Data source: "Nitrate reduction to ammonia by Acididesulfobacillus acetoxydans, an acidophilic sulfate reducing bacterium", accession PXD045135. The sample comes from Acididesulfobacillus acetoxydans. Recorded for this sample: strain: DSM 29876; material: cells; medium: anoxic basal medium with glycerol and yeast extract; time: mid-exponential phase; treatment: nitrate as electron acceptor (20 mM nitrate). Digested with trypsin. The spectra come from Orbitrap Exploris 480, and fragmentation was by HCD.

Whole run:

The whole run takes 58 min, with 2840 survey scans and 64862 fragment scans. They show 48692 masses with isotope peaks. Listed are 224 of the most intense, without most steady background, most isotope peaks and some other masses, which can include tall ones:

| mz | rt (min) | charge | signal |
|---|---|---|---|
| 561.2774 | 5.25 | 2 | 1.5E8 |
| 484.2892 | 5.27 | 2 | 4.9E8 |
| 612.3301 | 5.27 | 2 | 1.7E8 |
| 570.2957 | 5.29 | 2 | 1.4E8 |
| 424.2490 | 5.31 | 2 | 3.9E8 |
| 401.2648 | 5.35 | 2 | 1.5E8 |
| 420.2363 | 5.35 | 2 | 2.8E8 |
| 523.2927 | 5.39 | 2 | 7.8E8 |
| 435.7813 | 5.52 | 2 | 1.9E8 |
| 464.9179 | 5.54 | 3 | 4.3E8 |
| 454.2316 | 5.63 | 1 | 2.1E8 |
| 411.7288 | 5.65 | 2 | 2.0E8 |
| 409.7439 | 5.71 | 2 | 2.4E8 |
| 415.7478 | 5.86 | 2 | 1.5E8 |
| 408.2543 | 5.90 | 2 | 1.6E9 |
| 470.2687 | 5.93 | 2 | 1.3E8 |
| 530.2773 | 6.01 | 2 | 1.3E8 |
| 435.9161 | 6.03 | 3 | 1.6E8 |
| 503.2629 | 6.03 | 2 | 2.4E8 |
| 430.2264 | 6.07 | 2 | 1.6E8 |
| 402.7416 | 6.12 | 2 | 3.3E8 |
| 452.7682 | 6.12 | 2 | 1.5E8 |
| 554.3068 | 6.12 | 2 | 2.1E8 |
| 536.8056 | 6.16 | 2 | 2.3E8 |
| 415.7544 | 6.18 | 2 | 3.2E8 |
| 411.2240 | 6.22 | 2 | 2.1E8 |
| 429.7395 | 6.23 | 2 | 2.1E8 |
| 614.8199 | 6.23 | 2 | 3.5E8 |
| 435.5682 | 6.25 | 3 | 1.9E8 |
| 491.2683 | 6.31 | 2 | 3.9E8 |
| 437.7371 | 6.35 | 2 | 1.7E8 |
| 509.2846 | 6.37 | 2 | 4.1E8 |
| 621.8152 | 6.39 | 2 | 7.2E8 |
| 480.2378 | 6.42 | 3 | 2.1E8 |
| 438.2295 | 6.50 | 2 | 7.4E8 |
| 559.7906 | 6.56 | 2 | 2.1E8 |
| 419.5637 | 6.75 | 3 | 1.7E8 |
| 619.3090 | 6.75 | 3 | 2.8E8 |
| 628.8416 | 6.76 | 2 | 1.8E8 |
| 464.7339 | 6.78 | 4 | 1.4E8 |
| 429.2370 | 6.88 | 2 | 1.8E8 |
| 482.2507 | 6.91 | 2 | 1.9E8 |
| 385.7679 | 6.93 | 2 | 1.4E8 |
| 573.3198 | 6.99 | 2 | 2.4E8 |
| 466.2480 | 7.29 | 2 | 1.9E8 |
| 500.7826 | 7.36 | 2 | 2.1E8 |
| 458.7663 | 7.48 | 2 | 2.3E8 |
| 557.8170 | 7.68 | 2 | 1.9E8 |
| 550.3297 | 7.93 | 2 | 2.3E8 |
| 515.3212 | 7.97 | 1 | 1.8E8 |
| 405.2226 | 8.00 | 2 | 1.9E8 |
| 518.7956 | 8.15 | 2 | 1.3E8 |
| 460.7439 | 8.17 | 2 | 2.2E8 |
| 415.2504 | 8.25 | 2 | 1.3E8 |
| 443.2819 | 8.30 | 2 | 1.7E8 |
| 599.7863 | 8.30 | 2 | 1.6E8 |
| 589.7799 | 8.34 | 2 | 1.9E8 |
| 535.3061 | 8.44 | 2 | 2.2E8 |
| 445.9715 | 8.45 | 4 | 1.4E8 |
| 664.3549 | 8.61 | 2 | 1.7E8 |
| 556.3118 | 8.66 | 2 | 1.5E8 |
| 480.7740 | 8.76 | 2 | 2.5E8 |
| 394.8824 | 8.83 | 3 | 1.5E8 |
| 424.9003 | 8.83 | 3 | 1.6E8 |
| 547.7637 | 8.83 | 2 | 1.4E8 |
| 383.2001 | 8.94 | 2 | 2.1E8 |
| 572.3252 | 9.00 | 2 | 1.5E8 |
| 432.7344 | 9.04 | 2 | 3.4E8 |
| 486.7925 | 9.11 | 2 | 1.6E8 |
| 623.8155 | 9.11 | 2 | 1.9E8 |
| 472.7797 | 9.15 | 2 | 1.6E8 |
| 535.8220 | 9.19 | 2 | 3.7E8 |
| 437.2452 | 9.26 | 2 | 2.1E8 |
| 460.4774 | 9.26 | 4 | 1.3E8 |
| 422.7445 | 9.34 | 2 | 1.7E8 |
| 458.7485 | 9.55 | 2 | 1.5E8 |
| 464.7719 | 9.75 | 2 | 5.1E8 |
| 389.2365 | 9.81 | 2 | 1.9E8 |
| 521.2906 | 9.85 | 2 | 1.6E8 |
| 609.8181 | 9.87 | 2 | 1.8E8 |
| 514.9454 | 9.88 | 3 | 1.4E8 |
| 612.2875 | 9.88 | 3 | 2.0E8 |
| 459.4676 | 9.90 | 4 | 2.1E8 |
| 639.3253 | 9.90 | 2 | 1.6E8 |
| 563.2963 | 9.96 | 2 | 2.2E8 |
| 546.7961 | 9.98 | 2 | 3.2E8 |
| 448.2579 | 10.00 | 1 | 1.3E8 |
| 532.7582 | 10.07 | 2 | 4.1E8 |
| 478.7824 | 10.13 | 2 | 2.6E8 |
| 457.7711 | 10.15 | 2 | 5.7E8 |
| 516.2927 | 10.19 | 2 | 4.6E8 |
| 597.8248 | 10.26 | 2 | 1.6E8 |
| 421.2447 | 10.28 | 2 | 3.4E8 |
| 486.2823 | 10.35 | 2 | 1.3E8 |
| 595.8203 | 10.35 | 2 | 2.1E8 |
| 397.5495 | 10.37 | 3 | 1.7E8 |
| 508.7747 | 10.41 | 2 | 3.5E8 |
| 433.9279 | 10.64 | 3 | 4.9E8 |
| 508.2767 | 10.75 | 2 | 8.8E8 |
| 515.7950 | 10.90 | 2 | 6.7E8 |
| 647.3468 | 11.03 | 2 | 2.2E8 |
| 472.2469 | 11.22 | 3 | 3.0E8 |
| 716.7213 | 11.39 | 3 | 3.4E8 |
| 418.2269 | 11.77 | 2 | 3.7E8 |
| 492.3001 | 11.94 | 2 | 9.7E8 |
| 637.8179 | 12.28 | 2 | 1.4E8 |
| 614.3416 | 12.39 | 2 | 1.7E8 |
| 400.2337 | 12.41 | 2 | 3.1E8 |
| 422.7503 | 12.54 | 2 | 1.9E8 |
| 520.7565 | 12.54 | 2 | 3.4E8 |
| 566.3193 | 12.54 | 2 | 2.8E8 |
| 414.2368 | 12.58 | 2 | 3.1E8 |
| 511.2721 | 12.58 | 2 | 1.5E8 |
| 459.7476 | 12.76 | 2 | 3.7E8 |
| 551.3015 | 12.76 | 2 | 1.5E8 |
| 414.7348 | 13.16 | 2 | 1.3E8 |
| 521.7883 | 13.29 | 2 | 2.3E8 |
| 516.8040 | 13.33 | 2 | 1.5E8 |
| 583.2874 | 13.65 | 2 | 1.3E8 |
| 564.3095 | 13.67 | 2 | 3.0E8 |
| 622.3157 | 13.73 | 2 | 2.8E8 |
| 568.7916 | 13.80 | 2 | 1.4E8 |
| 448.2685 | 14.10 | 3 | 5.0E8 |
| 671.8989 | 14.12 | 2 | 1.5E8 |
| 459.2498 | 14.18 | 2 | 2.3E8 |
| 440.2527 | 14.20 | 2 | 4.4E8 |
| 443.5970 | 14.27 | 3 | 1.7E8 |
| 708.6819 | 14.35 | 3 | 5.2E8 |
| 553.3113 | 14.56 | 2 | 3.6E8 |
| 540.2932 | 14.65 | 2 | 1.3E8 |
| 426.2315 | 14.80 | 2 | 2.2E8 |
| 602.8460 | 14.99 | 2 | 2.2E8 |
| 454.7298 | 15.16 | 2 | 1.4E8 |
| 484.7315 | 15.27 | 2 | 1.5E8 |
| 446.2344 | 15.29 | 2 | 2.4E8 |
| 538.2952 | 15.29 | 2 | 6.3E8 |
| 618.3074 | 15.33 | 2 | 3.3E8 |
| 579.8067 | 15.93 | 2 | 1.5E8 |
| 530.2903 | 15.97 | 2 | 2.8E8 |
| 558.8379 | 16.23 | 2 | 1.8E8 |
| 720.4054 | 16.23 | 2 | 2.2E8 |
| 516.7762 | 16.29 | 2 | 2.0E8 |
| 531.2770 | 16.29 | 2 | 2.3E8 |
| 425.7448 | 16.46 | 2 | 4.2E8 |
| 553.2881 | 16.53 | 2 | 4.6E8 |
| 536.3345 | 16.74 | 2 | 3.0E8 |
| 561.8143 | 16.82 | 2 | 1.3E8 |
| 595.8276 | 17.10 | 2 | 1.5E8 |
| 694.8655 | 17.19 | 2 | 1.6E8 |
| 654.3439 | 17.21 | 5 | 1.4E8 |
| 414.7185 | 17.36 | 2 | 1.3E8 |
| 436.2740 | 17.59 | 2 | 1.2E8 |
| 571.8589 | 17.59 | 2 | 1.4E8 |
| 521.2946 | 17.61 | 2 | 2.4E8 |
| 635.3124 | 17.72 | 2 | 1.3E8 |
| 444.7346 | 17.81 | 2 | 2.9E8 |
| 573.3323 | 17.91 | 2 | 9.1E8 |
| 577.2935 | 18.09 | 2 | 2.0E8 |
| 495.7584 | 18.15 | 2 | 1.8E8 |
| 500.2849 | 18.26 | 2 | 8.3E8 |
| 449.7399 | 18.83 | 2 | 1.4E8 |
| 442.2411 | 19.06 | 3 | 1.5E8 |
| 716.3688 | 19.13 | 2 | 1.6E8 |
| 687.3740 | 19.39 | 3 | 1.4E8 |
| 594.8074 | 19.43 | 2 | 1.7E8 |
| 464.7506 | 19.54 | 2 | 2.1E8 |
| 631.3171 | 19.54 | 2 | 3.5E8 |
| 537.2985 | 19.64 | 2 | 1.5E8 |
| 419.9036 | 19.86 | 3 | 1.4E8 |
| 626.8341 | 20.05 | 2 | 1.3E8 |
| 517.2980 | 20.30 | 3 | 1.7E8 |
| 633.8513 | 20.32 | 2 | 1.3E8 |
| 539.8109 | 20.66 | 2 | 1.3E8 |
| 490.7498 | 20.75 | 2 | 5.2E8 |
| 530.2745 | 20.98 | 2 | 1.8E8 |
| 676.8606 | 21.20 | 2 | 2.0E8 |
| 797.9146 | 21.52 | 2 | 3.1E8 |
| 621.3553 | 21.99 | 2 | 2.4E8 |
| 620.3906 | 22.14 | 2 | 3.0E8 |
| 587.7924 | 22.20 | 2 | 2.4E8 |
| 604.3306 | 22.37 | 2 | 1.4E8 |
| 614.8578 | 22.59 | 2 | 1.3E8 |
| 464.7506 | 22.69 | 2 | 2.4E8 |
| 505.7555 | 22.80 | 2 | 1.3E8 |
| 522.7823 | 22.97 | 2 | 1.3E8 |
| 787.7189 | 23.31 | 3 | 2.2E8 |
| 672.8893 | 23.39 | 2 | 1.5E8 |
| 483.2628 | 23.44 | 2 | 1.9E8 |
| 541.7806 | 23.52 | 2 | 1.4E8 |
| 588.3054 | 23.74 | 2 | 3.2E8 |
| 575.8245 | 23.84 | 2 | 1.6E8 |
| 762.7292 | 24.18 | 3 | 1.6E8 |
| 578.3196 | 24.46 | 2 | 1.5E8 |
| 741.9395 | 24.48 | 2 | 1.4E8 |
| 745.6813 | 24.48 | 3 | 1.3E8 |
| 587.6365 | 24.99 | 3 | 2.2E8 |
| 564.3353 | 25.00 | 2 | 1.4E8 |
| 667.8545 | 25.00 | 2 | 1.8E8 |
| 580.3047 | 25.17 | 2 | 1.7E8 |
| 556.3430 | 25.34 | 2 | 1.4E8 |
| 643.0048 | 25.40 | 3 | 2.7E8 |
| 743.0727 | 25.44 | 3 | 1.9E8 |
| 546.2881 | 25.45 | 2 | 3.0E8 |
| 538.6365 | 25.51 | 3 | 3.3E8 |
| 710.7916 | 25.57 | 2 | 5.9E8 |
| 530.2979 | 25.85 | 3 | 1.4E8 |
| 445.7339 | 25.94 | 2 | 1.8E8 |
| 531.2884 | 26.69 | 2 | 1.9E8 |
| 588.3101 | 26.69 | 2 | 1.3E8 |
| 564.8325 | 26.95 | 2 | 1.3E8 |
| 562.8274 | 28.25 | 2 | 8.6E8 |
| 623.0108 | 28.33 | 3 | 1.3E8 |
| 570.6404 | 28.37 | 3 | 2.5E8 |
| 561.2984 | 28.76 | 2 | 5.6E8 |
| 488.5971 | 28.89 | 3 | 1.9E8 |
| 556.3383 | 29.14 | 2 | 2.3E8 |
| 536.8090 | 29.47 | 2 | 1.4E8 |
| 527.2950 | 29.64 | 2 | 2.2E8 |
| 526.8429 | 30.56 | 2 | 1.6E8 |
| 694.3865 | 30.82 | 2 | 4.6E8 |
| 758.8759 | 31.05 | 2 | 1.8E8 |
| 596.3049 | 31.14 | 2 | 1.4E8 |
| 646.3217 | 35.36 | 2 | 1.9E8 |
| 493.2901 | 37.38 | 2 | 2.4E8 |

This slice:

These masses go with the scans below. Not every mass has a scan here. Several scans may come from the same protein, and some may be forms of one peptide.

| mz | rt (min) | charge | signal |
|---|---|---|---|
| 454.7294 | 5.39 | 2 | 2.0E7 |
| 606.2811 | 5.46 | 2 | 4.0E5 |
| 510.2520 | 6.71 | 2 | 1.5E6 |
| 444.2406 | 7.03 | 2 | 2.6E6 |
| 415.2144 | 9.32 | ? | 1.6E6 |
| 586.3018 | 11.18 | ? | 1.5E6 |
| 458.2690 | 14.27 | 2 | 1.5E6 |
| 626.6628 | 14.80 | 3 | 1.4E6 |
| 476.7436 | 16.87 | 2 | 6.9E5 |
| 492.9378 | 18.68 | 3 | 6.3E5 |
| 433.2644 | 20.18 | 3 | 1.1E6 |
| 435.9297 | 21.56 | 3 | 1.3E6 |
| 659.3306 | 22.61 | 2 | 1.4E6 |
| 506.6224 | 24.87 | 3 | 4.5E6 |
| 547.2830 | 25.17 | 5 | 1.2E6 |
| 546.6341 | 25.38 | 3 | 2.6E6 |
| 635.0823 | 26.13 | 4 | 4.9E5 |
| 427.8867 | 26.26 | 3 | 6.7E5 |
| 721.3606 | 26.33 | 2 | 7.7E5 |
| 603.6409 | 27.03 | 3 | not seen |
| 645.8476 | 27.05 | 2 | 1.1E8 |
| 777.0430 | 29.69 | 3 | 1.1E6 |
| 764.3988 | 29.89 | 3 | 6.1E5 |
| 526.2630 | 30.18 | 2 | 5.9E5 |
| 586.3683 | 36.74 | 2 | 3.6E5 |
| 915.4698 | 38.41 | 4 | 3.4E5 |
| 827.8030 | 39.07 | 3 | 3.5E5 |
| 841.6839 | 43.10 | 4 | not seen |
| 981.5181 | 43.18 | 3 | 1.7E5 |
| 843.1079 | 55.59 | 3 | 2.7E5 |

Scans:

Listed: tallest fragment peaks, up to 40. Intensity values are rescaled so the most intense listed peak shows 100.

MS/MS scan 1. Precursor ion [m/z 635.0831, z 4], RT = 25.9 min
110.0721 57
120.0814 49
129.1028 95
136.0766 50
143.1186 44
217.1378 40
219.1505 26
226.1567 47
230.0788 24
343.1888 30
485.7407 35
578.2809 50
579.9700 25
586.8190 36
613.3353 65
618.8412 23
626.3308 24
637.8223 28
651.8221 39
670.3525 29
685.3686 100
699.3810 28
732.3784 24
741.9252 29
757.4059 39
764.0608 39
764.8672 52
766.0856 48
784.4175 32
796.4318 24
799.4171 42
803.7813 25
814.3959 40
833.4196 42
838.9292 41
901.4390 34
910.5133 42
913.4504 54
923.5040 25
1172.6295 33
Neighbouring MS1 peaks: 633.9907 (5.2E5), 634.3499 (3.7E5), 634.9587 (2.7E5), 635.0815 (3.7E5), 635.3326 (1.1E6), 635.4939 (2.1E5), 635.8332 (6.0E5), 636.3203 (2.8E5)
Proposed peptides: {"RGEDLVYHANFPEVPKPQDLGR": "high, 90%"}
From: Glutamate synthase large subunit-like protein (DEACI_3486, A0A8S0Y4J8)
Fragment matches:
685.3686	y6
343.1888	y6^2
910.5133	y8
784.4175	y14^2
732.3784	y19^3
670.3525	b6
833.4196	b7
485.7407	b8^2
578.2809	b10^2
651.8221	b11^2
764.8672	b13^2
814.3959	b14^2
796.4318	y7-NH3
226.1567	internal-PK
110.0721	H immonium
120.0814	F immonium
136.0766	Y immonium

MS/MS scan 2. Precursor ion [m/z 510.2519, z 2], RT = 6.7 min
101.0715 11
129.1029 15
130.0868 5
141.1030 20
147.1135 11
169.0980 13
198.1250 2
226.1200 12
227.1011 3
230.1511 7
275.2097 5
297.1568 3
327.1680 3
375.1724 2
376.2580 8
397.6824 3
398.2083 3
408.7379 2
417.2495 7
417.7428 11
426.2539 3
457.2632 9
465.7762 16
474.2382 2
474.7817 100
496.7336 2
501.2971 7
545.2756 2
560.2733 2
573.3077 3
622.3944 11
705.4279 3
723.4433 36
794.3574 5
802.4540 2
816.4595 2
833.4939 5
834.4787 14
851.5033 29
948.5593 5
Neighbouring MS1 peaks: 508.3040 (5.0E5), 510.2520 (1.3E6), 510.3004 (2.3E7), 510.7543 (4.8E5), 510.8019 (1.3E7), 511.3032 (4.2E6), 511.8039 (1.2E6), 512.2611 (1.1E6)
Proposed peptides: unassigned
Some peaks fit a peptide that may have been co-isolated: APQTFVTKK, charge 2, m/z 510.30; its peaks: y1 147.1135, b2 169.0980, y2 275.2097, b3 297.1568, y3 376.2580, b5 545.2756, y5 622.3944, y6 723.4433, y7 851.5033

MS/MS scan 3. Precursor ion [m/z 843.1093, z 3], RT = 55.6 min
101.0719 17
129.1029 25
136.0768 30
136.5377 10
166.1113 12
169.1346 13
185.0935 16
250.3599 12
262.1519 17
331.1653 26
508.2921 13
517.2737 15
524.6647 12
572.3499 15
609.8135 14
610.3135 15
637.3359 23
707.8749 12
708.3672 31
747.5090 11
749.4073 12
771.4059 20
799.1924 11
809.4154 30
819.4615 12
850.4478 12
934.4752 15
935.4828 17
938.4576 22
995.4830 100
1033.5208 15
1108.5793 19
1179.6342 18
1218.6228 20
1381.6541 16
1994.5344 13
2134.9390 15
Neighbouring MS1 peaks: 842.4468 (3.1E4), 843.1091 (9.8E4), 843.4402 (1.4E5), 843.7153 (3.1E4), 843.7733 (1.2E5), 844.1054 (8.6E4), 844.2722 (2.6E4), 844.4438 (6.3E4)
Proposed peptides: {"TTQMPVIYVISDALGETAEFVSR": "high, 90%"}
From: Putative pyruvate, phosphate dikinase regulatory protein (DEACI_1287, A0A8S0X271)
Fragment matches:
262.1519	y2
508.2921	y4
637.3359	y5
708.3672	y6
809.4154	y7
938.4576	y8
995.4830	y9
1108.5793	y10
1381.6541	y13
935.4828	y17^2
331.1653	b3
771.4059	b7
934.4752	b8
1033.5208	b9
185.0935	b2-H2O
101.0719	Q immonium
136.0768	Y immonium

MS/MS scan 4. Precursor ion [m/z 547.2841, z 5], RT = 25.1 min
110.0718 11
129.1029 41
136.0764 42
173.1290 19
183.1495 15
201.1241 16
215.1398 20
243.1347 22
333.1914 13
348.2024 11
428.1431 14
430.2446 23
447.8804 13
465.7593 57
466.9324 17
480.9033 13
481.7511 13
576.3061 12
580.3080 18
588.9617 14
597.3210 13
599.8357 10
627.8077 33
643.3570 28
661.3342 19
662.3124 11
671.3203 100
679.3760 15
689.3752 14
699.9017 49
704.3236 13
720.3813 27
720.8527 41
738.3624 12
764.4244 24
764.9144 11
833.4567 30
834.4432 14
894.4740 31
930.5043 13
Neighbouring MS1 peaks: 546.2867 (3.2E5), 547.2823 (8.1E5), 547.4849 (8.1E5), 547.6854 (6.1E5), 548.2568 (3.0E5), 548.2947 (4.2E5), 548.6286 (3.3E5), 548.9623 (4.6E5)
Proposed peptides: {"QSDDPLAKLPAGVVSYEEKEKDASR": "high, 90%"}
From: MttA/Hcf106 family (DEACI_2413, A0A8S0Y377)
Fragment matches:
333.1914	y3
576.3061	y5
833.4567	y7
481.7511	y8^2
627.8077	y10^2
671.3203	y11^2
447.8804	y11^3
720.8527	y12^2
480.9033	y12^3
588.9617	y16^3
597.3210	b12^2
662.3124	y11-H2O^2
428.1431	b4-H2O
136.0764	Y immonium

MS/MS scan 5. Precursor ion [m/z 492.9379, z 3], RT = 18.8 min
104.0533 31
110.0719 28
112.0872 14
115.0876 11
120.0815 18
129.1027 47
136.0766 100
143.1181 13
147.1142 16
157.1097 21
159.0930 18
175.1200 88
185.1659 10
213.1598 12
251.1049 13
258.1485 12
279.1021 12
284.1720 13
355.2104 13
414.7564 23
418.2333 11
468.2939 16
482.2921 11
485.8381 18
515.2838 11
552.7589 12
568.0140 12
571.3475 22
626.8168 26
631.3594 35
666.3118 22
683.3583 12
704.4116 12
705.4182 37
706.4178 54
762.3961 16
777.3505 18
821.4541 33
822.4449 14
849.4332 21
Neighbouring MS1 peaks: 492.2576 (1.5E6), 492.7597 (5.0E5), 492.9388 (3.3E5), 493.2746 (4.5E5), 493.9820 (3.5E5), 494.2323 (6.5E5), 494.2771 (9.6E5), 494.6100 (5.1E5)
Proposed peptides: {"TSKTPLSMYLAHK": "very high, 99%"}
From: Putative pyruvate, phosphate dikinase regulatory protein (DEACI_1287, A0A8S0X271)
Fragment matches:
147.1142	y1
284.1720	y2
355.2104	y3
468.2939	y4
631.3594	y5
762.3961	y6
849.4332	y7
159.0930	b3^2
418.2333	b4
515.2838	b5
258.1485	b5^2
129.1027	y1-H2O
104.0533	M immonium
110.0719	H immonium
136.0766	Y immonium

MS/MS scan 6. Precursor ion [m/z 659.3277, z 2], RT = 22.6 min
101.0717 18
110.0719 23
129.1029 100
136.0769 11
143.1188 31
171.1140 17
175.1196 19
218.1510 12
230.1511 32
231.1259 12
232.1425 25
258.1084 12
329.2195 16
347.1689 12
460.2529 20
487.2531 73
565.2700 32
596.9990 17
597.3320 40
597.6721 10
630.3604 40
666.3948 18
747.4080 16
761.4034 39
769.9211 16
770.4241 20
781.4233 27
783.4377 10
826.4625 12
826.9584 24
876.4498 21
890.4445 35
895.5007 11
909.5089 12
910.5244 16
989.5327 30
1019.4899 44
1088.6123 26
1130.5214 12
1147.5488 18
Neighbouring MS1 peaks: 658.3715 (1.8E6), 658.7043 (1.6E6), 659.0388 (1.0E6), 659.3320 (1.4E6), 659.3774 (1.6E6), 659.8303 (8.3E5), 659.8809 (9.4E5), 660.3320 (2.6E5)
Proposed peptides: {"AVQEEMGLIDGR": "very high, 99%"}
From: AMP-binding enzyme C-terminal domain protein (DEACI_0511, A0A8S0W707)
Fragment matches:
175.1196	y1
232.1425	y2
347.1689	y3
460.2529	y4
630.3604	y6
761.4034	y7
890.4445	y8
1019.4899	y9
1147.5488	y10
171.1140	b2
1130.5214	y10-NH3
565.2700	y10-H2O^2
143.1188	a2
101.0717	Q immonium
Another precursor seems to contribute: TKVLEFIPGDAK, charge 2, m/z 659.37; its peaks: y2 218.1510, b2 230.1511, b3 329.2195, y5 487.2531, y7 747.4080, y8 876.4498, y9 989.5327, y10 1088.6123

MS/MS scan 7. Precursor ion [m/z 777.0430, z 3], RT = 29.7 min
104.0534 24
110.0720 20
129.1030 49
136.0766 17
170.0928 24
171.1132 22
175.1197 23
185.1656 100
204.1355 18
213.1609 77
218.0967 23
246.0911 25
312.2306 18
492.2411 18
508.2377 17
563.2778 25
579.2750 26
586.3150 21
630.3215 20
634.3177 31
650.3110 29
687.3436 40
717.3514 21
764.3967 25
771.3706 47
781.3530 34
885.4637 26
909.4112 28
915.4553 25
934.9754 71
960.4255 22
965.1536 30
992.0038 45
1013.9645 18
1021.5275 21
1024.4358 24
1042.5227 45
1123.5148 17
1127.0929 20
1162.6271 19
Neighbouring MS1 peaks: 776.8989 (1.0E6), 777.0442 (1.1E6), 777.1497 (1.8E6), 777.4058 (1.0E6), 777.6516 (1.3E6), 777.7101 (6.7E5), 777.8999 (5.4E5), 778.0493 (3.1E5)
Proposed peptides: none found

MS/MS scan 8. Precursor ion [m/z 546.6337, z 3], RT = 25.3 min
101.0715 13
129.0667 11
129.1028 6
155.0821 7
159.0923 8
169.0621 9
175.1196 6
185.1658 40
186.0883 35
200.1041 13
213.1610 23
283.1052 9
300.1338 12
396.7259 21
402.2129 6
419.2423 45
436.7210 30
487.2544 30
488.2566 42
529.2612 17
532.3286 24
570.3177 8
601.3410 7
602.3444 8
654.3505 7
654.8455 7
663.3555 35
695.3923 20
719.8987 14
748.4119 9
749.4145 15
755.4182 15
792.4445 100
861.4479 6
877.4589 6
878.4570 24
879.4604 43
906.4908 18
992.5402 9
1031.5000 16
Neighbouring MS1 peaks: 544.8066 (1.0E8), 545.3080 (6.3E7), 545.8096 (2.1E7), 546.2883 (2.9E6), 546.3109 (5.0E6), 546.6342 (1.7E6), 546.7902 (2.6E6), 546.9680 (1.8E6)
Proposed peptides: {"GAALWDEVKDRLHK": "high, 90%"}
From: Phosphate import ATP-binding protein PstB (DEACI_2457, A0A8S0W3K6)
Fragment matches:
570.3177	y9^2
663.3555	y10^2
719.8987	y11^2
755.4182	y12^2
129.0667	b2
200.1041	b3
129.1028	y1-H2O
654.3505	y10-H2O^2
654.8455	y10-NH3^2
101.0715	a2
159.0923	W immonium
Another precursor seems to contribute: ANNPYLPFR, charge 2, m/z 546.29; its peaks: y1 175.1196, b2 186.0883, b3 300.1338, y3 419.2423, y4 532.3286, y5 695.3923, y6 792.4445, y7 906.4908

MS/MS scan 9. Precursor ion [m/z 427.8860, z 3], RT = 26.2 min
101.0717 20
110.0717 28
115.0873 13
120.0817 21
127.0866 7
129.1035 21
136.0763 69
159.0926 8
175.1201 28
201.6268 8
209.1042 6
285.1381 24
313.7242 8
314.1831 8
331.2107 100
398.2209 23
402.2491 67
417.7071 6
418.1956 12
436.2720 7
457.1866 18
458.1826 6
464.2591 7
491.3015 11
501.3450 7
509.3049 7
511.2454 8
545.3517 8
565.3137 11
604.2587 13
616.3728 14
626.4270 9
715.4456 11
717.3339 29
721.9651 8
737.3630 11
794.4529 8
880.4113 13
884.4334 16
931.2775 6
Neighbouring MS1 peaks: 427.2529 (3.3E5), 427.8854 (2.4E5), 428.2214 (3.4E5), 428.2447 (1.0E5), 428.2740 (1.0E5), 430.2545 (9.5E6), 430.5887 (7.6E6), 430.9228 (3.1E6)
Proposed peptides: {"LFHFGDYAGVR": "very high, 99%"}
From: Phosphatidic acid phosphatase type 2/haloperoxidase (DEACI_1123, A0A8S0X439)
Fragment matches:
175.1201	y1
331.2107	y3
402.2491	y4
201.6268	y4^2
565.3137	y5
737.3630	y7
884.4334	y8
511.2454	y9^2
398.2209	b3
717.3339	b6
880.4113	b7
314.1831	y3-NH3
285.1381	internal-FH
457.1866	internal-HFGD
110.0717	H immonium
120.0817	F immonium
136.0763	Y immonium

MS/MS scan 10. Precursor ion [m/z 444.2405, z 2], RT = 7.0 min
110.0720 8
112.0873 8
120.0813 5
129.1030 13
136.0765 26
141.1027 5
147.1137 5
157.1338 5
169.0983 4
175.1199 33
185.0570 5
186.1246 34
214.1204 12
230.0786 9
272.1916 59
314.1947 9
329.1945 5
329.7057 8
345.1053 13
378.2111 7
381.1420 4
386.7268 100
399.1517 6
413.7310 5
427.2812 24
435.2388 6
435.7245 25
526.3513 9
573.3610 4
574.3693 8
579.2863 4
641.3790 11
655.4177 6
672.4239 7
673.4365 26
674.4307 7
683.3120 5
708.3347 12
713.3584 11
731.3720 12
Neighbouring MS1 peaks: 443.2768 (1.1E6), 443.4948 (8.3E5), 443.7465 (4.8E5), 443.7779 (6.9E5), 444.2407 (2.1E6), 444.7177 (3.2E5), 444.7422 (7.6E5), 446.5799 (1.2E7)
Proposed peptides: {"DNDVLRR": "high, 90%"}
From: Glutamate synthase large subunit-like protein (DEACI_3486, A0A8S0Y4J8)
Fragment matches:
175.1199	y1
272.1916	y4^2
329.7057	y5^2
386.7268	y6^2
230.0786	b2
345.1053	b3
713.3584	b6
314.1947	y2-NH3
427.2812	y3-NH3
526.3513	y4-NH3
641.3790	y5-NH3
378.2111	y6-NH3^2
435.2388	parent-H2O^2
435.7245	parent-NH3^2
112.0873	R-NH3 immonium

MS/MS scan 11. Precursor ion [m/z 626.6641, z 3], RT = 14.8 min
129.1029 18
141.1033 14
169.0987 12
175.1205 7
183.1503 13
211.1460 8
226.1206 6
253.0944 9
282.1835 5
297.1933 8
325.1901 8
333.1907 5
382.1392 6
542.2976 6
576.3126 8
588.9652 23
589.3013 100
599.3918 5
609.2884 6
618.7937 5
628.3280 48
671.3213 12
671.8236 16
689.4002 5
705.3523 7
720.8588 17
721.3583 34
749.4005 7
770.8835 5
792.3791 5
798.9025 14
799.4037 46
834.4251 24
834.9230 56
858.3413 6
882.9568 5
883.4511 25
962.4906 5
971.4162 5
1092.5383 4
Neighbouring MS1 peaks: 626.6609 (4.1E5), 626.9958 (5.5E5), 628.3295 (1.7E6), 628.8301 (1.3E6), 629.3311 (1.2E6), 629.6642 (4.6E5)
Relative to scan 4, this peptide measures about 854.41 Da lighter. Shared peaks include that scan's y3, y5, y11^2, y12^2 and y16^3.
Proposed peptides: {"LPAGVVSYEEKEKDASR": "very high, 99%"}
From: MttA/Hcf106 family (DEACI_2413, A0A8S0Y377)
Fragment matches:
175.1205	y1
333.1907	y3
576.3126	y5
705.3523	y6
962.4906	y8
671.3213	y11^2
720.8588	y12^2
798.9025	y14^2
834.4251	y15^2
882.9568	y16^2
588.9652	y16^3
211.1460	b2
282.1835	b3
618.7937	y10-H2O^2
183.1503	a2
226.1206	internal-PAG
325.1901	internal-PAGV
671.8236	y11^2 13C

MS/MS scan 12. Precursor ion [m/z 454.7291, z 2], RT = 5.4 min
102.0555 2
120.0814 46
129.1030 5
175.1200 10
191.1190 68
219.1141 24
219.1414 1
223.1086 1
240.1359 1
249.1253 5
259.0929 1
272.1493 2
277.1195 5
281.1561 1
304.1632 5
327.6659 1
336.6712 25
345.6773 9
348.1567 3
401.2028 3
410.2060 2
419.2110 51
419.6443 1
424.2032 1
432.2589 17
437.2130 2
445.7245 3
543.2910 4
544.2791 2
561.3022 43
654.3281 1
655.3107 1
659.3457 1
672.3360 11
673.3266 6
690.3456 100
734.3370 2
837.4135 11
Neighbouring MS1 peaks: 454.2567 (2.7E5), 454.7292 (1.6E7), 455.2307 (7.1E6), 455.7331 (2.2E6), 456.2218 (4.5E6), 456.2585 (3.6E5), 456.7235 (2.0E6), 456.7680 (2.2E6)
Proposed peptides: {"AFEEKER": "very high, 99%"}
From: MttA/Hcf106 family (DEACI_2413, A0A8S0Y377)
Fragment matches:
175.1200	y1
304.1632	y2
432.2589	y3
561.3022	y4
281.1561	y4^2
690.3456	y5
345.6773	y5^2
837.4135	y6
419.2110	y6^2
219.1141	b2
348.1567	b3
734.3370	b6
543.2910	y4-H2O
544.2791	y4-NH3
272.1493	y4-H2O^2
672.3360	y5-H2O
336.6712	y5-H2O^2
410.2060	y6-H2O^2
191.1190	a2
445.7245	parent-H2O^2
249.1253	internal-FE-CO
259.0929	internal-EE
277.1195	internal-FE
102.0555	E immonium
120.0814	F immonium

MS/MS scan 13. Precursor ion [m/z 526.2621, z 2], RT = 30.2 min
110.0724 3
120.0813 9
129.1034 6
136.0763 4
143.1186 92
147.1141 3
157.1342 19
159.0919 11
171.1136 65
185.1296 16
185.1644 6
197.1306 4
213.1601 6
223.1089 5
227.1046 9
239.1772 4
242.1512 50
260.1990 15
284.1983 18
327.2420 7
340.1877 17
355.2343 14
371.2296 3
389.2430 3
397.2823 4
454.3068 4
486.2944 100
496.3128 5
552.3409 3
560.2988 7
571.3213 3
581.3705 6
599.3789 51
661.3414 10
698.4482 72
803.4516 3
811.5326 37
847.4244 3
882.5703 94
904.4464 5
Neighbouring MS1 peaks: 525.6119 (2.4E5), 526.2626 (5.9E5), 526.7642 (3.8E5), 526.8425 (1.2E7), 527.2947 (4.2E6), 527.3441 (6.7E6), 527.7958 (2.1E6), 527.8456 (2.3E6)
Proposed peptides: {"FGWTAAGWR": "high, 90%"}
From: Epoxyqueuosine reductase QueG (DEACI_1964, A0A8S0WPZ7)
Fragment matches:
560.2988	y5
661.3414	y6
847.4244	y7
904.4464	y8
120.0813	F immonium
159.0919	W immonium
Another precursor seems to contribute: AVALVLPELK, charge 2, m/z 526.84; its peaks: y1 147.1141, b2 171.1136, b3 242.1512, y2 260.1990, b4 355.2343, y4 486.2944, y5 599.3789, y6 698.4482, y7 811.5326, y8 882.5703

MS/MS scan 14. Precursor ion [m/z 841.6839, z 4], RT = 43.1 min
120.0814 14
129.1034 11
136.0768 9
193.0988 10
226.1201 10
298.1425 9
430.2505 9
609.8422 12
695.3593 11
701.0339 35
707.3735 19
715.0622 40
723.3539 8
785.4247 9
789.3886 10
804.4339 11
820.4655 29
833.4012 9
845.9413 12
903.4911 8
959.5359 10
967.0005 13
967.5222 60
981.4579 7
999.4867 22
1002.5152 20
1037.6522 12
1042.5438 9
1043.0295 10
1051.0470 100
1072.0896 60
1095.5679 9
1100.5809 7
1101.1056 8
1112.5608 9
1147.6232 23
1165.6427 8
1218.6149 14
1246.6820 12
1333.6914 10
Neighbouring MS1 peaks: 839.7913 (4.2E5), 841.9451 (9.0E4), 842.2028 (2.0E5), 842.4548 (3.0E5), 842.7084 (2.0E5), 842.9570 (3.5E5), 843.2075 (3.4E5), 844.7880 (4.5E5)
Proposed peptides: no confident match

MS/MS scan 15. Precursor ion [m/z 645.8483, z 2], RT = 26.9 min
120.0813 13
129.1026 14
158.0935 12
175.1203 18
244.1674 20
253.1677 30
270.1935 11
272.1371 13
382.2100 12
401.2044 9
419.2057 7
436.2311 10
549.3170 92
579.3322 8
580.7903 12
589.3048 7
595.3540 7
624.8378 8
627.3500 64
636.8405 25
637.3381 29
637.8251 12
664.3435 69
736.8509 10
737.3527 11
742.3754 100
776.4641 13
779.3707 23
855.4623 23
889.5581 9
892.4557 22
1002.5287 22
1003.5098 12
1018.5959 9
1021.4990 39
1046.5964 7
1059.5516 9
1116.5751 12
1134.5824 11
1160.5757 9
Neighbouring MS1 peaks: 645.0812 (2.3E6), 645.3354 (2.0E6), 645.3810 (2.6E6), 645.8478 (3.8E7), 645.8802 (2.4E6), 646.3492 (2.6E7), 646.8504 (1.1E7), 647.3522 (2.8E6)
Proposed peptides: {"LREIDDLFGGR": "very high, 99%"}
From: Alanine dehydrogenase (DEACI_2540, A0A8S0WGR0)
Fragment matches:
175.1203	y1
436.2311	y4
549.3170	y5
664.3435	y6
779.3707	y7
892.4557	y8
1021.4990	y9
589.3048	y10^2
270.1935	b2
627.3500	b5
742.3754	b6
855.4623	b7
1002.5287	b8
1059.5516	b9
1116.5751	b10
158.0935	y1-NH3
272.1371	y3-NH3
419.2057	y4-NH3
1160.5757	y10-NH3
580.7903	y10-NH3^2
253.1677	b2-NH3
382.2100	b3-NH3
636.8405	parent-H2O^2
637.3381	parent-NH3^2
120.0813	F immonium

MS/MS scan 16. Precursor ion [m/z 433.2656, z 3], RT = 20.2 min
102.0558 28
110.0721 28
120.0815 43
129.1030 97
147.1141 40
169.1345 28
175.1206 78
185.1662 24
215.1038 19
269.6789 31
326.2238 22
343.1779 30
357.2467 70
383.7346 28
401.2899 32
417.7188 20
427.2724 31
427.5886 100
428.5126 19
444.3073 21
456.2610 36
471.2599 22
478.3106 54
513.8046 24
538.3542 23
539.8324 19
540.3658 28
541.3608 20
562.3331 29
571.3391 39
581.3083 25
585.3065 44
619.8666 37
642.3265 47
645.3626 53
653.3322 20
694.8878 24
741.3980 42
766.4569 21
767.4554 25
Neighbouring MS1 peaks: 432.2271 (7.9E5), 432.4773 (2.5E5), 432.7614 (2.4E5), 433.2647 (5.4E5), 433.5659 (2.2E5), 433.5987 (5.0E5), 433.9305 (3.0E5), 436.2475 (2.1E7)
Proposed peptides: {"RADLEGVLLRR": "very high, 99%"}
From: Epoxyqueuosine reductase QueG (DEACI_1964, A0A8S0WPZ7)
Fragment matches:
175.1206	y1
444.3073	y3
357.2467	y6^2
478.3106	y8^2
571.3391	y10^2
343.1779	b3
456.2610	b4
585.3065	b5
642.3265	b6
741.3980	b7
562.3331	b10^2
540.3658	y4-NH3
427.5886	parent-NH3^3
102.0558	E immonium

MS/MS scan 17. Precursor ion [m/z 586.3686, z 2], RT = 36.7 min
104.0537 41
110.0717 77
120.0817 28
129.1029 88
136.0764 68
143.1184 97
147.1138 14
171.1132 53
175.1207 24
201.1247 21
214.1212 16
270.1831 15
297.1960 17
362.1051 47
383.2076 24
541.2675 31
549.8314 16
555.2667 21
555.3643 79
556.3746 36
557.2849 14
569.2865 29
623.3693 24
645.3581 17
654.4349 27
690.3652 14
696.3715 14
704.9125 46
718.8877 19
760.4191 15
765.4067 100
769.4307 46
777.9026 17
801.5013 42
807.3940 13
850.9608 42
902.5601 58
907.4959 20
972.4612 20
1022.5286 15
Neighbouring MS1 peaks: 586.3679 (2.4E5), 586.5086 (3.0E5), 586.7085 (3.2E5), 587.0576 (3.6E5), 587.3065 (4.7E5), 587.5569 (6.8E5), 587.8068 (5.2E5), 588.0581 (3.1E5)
Proposed peptides: {"GLVTFVPGLLR": "very high, 99%"}
From: 23S rRNA (Uracil(1939)-C(5))-methyltransferase RlmD (DEACI_2851, A0A8S0X6B6)
Fragment matches:
175.1207	y1
555.3643	y5
654.4349	y6
801.5013	y7
902.5601	y8
171.1132	b2
270.1831	b3
143.1184	a2
120.0817	F immonium

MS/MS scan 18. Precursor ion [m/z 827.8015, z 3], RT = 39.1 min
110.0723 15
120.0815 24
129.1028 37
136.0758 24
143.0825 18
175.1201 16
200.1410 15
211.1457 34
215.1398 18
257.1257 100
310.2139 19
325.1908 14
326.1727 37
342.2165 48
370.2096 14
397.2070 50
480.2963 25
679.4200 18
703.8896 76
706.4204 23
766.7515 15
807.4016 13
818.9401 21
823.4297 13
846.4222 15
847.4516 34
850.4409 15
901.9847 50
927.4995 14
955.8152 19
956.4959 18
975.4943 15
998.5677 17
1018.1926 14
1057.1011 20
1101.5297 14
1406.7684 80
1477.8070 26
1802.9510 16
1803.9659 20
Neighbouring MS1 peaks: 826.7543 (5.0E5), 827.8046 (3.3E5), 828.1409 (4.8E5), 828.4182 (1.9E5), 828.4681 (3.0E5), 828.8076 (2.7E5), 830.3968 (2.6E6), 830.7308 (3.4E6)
Proposed peptides: {"AANIPLVPEVAPPEELFTIPVHK": "high, 90%"}
From: Putative pyruvate, phosphate dikinase regulatory protein (DEACI_1287, A0A8S0X271)
Fragment matches:
480.2963	y4
1406.7684	y12
703.8896	y12^2
1477.8070	y13
1802.9510	y16
901.9847	y16^2
143.0825	b2
257.1257	b3
370.2096	b4
679.4200	b7
129.1028	y1-H2O
342.2165	a4
211.1457	internal-IP
215.1398	internal-TI
310.2139	internal-PLV
325.1908	internal-NIP
326.1727	internal-VPE
397.2070	internal-PEVA
110.0723	H immonium
120.0815	F immonium
1803.9659	y16 13C

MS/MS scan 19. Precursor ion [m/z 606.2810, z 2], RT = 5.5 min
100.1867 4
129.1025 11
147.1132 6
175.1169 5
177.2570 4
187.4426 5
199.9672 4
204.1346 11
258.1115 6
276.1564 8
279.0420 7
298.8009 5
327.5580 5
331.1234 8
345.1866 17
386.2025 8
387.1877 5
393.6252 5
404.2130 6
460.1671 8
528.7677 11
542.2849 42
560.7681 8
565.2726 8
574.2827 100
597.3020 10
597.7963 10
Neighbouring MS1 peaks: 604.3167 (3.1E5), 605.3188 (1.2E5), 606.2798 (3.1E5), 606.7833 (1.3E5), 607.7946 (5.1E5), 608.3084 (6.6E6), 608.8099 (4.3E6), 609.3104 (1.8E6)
Proposed peptides: {"KHHEQEM(ox)EK": "low, 50%", "none of these": "low, 50%"}
Fragment matches:
147.1132	y1
276.1564	y2
129.1025	y1-H2O

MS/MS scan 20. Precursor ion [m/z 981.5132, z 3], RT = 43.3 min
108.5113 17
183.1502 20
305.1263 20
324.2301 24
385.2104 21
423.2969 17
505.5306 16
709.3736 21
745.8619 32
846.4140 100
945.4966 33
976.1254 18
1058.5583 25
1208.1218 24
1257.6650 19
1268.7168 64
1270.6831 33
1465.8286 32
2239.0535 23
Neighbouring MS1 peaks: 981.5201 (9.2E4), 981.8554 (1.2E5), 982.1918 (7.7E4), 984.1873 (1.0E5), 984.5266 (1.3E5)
Proposed peptides: {"TVGIAYETIQQDNGALPLLVPMSEVAGR": "low, 60%", "none of these": "low, 40%"}
From: Alanine dehydrogenase (DEACI_2540, A0A8S0WGR0), if the peptide is right
Fragment matches:
846.4140	y8
945.4966	y9
1058.5583	y10
1268.7168	y12
324.2301	internal-LPL
423.2969	internal-PLLV

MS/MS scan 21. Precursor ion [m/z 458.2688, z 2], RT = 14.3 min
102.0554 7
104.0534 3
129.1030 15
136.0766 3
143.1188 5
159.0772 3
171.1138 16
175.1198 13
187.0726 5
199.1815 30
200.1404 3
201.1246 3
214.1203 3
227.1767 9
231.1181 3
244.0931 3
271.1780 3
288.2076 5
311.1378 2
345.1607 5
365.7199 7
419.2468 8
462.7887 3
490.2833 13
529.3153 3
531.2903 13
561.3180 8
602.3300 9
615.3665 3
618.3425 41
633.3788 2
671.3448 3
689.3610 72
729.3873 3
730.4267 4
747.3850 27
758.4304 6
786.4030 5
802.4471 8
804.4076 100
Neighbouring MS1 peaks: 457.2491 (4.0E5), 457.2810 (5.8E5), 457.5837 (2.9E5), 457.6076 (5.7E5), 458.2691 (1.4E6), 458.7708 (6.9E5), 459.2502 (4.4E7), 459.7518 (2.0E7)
Proposed peptides: {"ILSALNER": "moderate, 65%", "LLSAGGIER": "very low, 25%"}
More than one sequence is compatible with the scan.
Fragment matches under the best match:
175.1198	y1
531.2903	y4
602.3300	y5
689.3610	y6
802.4471	y7
227.1767	b2
671.3448	y6-H2O
199.1815	a2
102.0554	E immonium
Another precursor seems to contribute: IGEGAAMIR, charge 2, m/z 459.25; its peaks: b2 171.1138, y3 419.2468, y4 490.2833, y5 561.3180, y6 618.3425, y7 747.3850, y8 804.4076

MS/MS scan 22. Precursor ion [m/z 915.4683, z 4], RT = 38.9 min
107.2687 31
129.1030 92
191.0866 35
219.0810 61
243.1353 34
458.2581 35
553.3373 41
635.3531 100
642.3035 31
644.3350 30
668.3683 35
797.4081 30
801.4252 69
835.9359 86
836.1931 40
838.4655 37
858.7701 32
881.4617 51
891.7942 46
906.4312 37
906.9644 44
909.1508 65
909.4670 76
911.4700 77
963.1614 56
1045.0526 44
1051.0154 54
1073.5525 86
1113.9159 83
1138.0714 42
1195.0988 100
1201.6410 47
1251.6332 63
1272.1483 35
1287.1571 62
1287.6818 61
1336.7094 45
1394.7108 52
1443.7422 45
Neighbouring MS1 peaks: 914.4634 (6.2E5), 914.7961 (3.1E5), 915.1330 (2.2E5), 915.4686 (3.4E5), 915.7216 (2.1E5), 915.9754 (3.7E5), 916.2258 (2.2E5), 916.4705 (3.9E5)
Proposed peptides: {"SMTPGSVIVDVAIDQGGSIATIDRVTTHSDPVYTR": "high, 90%"}
From: Alanine dehydrogenase (DEACI_2540, A0A8S0WGR0)
Fragment matches:
635.3531	y5
1045.0526	y19^2
1073.5525	y20^2
1195.0988	y22^2
1251.6332	y23^2
1287.1571	y24^2
1443.7422	y27^2
1113.9159	y32^3
219.0810	b2
191.0866	a2
553.3373	internal-PGSVIV

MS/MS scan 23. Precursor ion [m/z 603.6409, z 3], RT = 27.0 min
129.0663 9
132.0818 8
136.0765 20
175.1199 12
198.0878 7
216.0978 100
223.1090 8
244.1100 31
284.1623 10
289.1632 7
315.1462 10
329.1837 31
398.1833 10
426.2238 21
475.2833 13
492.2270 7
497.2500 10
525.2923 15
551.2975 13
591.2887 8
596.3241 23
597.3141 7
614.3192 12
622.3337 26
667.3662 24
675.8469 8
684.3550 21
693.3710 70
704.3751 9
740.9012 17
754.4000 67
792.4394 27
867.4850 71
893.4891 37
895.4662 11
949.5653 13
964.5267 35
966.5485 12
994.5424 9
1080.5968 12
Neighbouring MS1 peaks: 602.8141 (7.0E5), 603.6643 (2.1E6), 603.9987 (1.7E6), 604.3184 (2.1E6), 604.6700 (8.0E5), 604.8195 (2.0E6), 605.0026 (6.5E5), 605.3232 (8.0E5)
Proposed peptides: {"YSSMIYDPVHLQVTR": "low, 60%", "none of these": "low, 40%"}
From: CRISPR-associated HD domain protein (DEACI_0124, A0A8S0WQS3), if the peptide is right
Fragment matches:
175.1199	y1
949.5653	y8
475.2833	y8^2
614.3192	y10^2
223.1090	a2
136.0765	Y immonium
Another precursor seems to contribute: TNILGTENVLSAAVHNR, charge 3, m/z 603.66; its peaks: b2 216.0978, y2 289.1632, b3 329.1837, y3 426.2238, y4 525.2923, y5 596.3241, y6 667.3662, y7 754.4000, y8 867.4850, y9 966.5485, y10 1080.5968

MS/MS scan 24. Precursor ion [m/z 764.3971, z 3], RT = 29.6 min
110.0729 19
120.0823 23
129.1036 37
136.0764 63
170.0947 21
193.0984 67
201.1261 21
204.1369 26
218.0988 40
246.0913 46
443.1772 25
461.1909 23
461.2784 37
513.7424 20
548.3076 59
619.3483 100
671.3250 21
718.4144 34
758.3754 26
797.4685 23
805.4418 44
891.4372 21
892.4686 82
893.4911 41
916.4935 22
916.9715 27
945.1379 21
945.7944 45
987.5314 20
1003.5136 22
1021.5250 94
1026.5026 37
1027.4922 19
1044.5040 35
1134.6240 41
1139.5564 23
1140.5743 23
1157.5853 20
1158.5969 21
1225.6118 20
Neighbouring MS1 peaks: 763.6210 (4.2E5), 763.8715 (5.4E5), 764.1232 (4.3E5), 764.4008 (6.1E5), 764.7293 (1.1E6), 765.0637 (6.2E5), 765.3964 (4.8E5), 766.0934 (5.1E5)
Proposed peptides: {"NMTNPISGQTLIESSVASGTVGK": "high, 90%"}
From: Prepilin-type N-terminal cleavage/methylation domain protein (DEACI_1505, A0A8S0WG41)
Fragment matches:
204.1369	y2
461.2784	y5
548.3076	y6
619.3483	y7
718.4144	y8
805.4418	y9
892.4686	y10
1021.5250	y11
1134.6240	y12
246.0913	b2
461.1909	b4
671.3250	b6
1044.5040	b10
1157.5853	b11
129.1036	y1-H2O
1003.5136	y11-H2O
443.1772	b4-H2O
1139.5564	b11-H2O
218.0988	a2
758.3754	parent-H2O^3
201.1261	internal-IS
1158.5969	b11 13C

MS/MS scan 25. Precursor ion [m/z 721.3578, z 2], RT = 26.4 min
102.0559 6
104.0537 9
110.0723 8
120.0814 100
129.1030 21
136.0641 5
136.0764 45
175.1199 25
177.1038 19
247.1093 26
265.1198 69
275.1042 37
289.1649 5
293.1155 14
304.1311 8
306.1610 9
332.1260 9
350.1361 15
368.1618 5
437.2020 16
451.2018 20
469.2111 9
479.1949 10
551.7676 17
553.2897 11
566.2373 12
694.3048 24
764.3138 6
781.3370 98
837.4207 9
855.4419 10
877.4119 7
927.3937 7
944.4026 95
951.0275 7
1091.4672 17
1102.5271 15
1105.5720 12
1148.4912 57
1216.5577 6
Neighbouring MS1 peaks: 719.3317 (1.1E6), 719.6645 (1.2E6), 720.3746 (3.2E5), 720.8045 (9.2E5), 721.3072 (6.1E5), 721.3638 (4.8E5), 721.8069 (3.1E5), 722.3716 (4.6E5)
Proposed peptides: {"EPLPQEYQYFK": "low, 60%", "none of these": "low, 40%"}
From: Alanine dehydrogenase (DEACI_2540, A0A8S0WGR0), if the peptide is right
Fragment matches:
877.4119	y6
1102.5271	y8
551.7676	y8^2
129.1030	y1-H2O
102.0559	a1
120.0814	F immonium
136.0764	Y immonium
Another precursor seems to contribute: EYGFYSQEMMR, charge 2, m/z 720.80; its peaks: y1 175.1199, b2 293.1155, y2 306.1610, b3 350.1361, y3 437.2020, y5 694.3048, y6 781.3370, y7 944.4026, y8 1091.4672, y9 1148.4912

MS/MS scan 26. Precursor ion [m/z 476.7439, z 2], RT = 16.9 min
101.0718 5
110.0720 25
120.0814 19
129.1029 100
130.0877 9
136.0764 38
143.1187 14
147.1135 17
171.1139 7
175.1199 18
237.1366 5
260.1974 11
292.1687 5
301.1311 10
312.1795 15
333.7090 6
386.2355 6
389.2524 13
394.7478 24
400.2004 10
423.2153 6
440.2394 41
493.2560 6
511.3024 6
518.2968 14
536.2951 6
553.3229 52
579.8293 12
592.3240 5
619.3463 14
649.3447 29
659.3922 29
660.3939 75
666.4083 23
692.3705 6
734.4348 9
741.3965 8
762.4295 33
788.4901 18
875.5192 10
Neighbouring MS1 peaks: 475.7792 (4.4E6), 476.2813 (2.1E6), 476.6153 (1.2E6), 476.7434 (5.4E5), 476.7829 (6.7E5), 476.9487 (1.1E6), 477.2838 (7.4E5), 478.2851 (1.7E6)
Proposed peptides: {"EGFTETLR": "high, 90%"}
From: Bacillus/Clostridium Ger spore germination protein (DEACI_1999, A0A8S0W906)
Fragment matches:
175.1199	y1
389.2524	y3
518.2968	y4
619.3463	y5
120.0814	F immonium

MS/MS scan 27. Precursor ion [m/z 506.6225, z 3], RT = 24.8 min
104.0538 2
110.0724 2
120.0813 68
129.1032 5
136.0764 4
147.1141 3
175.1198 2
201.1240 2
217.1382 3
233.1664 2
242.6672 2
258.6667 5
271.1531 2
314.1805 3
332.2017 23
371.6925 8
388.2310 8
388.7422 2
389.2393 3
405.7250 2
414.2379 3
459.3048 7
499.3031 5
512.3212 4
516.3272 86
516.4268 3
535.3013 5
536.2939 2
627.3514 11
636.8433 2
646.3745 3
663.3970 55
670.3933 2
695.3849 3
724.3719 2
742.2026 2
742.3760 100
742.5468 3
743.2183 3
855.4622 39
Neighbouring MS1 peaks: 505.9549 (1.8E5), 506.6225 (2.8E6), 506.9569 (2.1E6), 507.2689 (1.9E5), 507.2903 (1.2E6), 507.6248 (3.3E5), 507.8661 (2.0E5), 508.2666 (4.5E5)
Against scan 15, the neutral mass is about 227.16 Da heavier. The peaks in common include that scan's b5, b6 and b7. Moved by the same mass: scan 15's y4 to 663.3970 (y6 here).
Proposed peptides: {"LREIDDLFGGRVK": "very high, 99%"}
From: Alanine dehydrogenase (DEACI_2540, A0A8S0WGR0)
Fragment matches:
147.1141	y1
459.3048	y4
516.3272	y5
258.6667	y5^2
663.3970	y6
332.2017	y6^2
388.7422	y7^2
512.3212	b4
627.3514	b5
314.1805	b5^2
742.3760	b6
371.6925	b6^2
855.4622	b7
636.8433	b11^2
129.1032	y1-H2O
499.3031	y5-NH3
646.3745	y6-NH3
724.3719	b6-H2O
271.1531	internal-GGR
120.0813	F immonium

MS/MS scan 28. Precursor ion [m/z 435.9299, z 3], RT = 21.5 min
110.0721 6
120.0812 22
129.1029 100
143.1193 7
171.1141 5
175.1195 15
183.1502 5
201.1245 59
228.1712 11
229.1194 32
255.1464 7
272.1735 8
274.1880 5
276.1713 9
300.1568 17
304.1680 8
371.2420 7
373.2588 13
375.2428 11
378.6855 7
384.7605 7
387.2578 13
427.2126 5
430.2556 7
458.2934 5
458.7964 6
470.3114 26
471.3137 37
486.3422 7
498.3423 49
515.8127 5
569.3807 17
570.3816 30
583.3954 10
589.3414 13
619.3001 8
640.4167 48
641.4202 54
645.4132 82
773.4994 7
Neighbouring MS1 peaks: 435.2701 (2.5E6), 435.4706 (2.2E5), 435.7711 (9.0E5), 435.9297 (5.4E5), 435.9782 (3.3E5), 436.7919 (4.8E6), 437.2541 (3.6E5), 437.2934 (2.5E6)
Proposed peptides: {"KFDFKGPIVVR": "very high, 99%"}
From: AMP-binding enzyme C-terminal domain protein (DEACI_0511, A0A8S0W707)
Fragment matches:
175.1195	y1
274.1880	y2
373.2588	y3
486.3422	y4
583.3954	y5
640.4167	y6
384.7605	y7^2
458.2934	y8^2
515.8127	y9^2
589.3414	y10^2
276.1713	b2
430.2556	parent-NH3^3
120.0812	F immonium
Another precursor seems to contribute: DLAVVVPR, charge 2, m/z 434.77; its peaks: b2 229.1194, y2 272.1735, b3 300.1568, y3 371.2420, y4 470.3114, y5 569.3807

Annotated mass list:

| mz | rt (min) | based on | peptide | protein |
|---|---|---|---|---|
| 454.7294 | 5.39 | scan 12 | AFEEKER | MttA/Hcf106 family (A0A8S0Y377) |
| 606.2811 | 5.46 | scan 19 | KHHEQEM(ox)EK (only a guess) | - |
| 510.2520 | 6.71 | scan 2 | no label | - |
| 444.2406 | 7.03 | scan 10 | DNDVLRR | Glutamate synthase large subunit-like protein (A0A8S0Y4J8) |
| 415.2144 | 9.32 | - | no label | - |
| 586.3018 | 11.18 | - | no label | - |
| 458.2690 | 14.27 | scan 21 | ILSALNER (uncertain) | - |
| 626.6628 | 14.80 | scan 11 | LPAGVVSYEEKEKDASR | MttA/Hcf106 family (A0A8S0Y377) |
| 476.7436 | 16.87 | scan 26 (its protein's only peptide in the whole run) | EGFTETLR | Bacillus/Clostridium Ger spore germination protein (A0A8S0W906) (rests on one peptide) |
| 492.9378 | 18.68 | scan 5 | TSKTPLSMYLAHK | Putative pyruvate, phosphate dikinase regulatory protein (A0A8S0X271) |
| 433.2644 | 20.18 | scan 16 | RADLEGVLLRR | Epoxyqueuosine reductase QueG (A0A8S0WPZ7) |
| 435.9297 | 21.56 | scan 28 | KFDFKGPIVVR | AMP-binding enzyme C-terminal domain protein (A0A8S0W707) |
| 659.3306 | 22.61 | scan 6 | AVQEEMGLIDGR | AMP-binding enzyme C-terminal domain protein (A0A8S0W707) |
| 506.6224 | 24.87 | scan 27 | LREIDDLFGGRVK | Alanine dehydrogenase (A0A8S0WGR0) |
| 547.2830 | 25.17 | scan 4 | QSDDPLAKLPAGVVSYEEKEKDASR | MttA/Hcf106 family (A0A8S0Y377) |
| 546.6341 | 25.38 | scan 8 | GAALWDEVKDRLHK | Phosphate import ATP-binding protein PstB (A0A8S0W3K6) |
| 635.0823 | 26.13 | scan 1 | RGEDLVYHANFPEVPKPQDLGR | Glutamate synthase large subunit-like protein (A0A8S0Y4J8) |
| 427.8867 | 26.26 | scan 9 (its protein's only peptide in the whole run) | LFHFGDYAGVR | Phosphatidic acid phosphatase type 2/haloperoxidase (A0A8S0X439) (rests on one peptide) |
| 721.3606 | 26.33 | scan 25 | EPLPQEYQYFK (uncertain) | Alanine dehydrogenase (A0A8S0WGR0), if the peptide is right |
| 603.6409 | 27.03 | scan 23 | YSSMIYDPVHLQVTR (uncertain) | CRISPR-associated HD domain protein (A0A8S0WQS3), if the peptide is right |
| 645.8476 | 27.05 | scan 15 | LREIDDLFGGR | Alanine dehydrogenase (A0A8S0WGR0) |
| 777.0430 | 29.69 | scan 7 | no label | - |
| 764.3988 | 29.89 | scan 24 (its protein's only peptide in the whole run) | NMTNPISGQTLIESSVASGTVGK | Prepilin-type N-terminal cleavage/methylation domain protein (A0A8S0WG41) (rests on one peptide) |
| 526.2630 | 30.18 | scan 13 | FGWTAAGWR | Epoxyqueuosine reductase QueG (A0A8S0WPZ7) |
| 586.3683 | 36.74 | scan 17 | GLVTFVPGLLR | 23S rRNA (Uracil(1939)-C(5))-methyltransferase RlmD (A0A8S0X6B6) |
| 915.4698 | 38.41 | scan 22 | SMTPGSVIVDVAIDQGGSIATIDRVTTHSDPVYTR | Alanine dehydrogenase (A0A8S0WGR0) |
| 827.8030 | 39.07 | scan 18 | AANIPLVPEVAPPEELFTIPVHK | Putative pyruvate, phosphate dikinase regulatory protein (A0A8S0X271) |
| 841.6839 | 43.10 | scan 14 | no label | - |
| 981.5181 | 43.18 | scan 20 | TVGIAYETIQQDNGALPLLVPMSEVAGR (uncertain) | Alanine dehydrogenase (A0A8S0WGR0), if the peptide is right |
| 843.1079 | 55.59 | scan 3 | TTQMPVIYVISDALGETAEFVSR | Putative pyruvate, phosphate dikinase regulatory protein (A0A8S0X271) |

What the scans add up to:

- Scans 1 and 10: 2 peptides of Glutamate synthase large subunit-like protein (DEACI_3486, A0A8S0Y4J8). These scans cover residues 5-11 and 238-259 of its 466 residues.
- Scans 3, 5 and 18: 3 peptides of Putative pyruvate, phosphate dikinase regulatory protein (DEACI_1287, A0A8S0X271). These scans cover residues 2-24, 155-167 and 171-193 of its 273 residues.
- Scans 4, 11 and 12: 3 peptides of MttA/Hcf106 family (DEACI_2413, A0A8S0Y377). These scans cover residues 61-67 and 123-147 of its 147 residues.
- Scans 6 and 28: 2 peptides of AMP-binding enzyme C-terminal domain protein (DEACI_0511, A0A8S0W707). These scans cover residues 8-19 and 95-105 of its 127 residues.
- Scans 13 and 16: 2 peptides of Epoxyqueuosine reductase QueG (DEACI_1964, A0A8S0WPZ7). These scans cover residues 35-45 and 390-398 of its 450 residues.
- Scans 15, 22 and 27: 3 peptides of Alanine dehydrogenase (DEACI_2540, A0A8S0WGR0). These scans cover residues 203-215 and 256-290 of its 371 residues. Scans 20 and 25 may belong here too.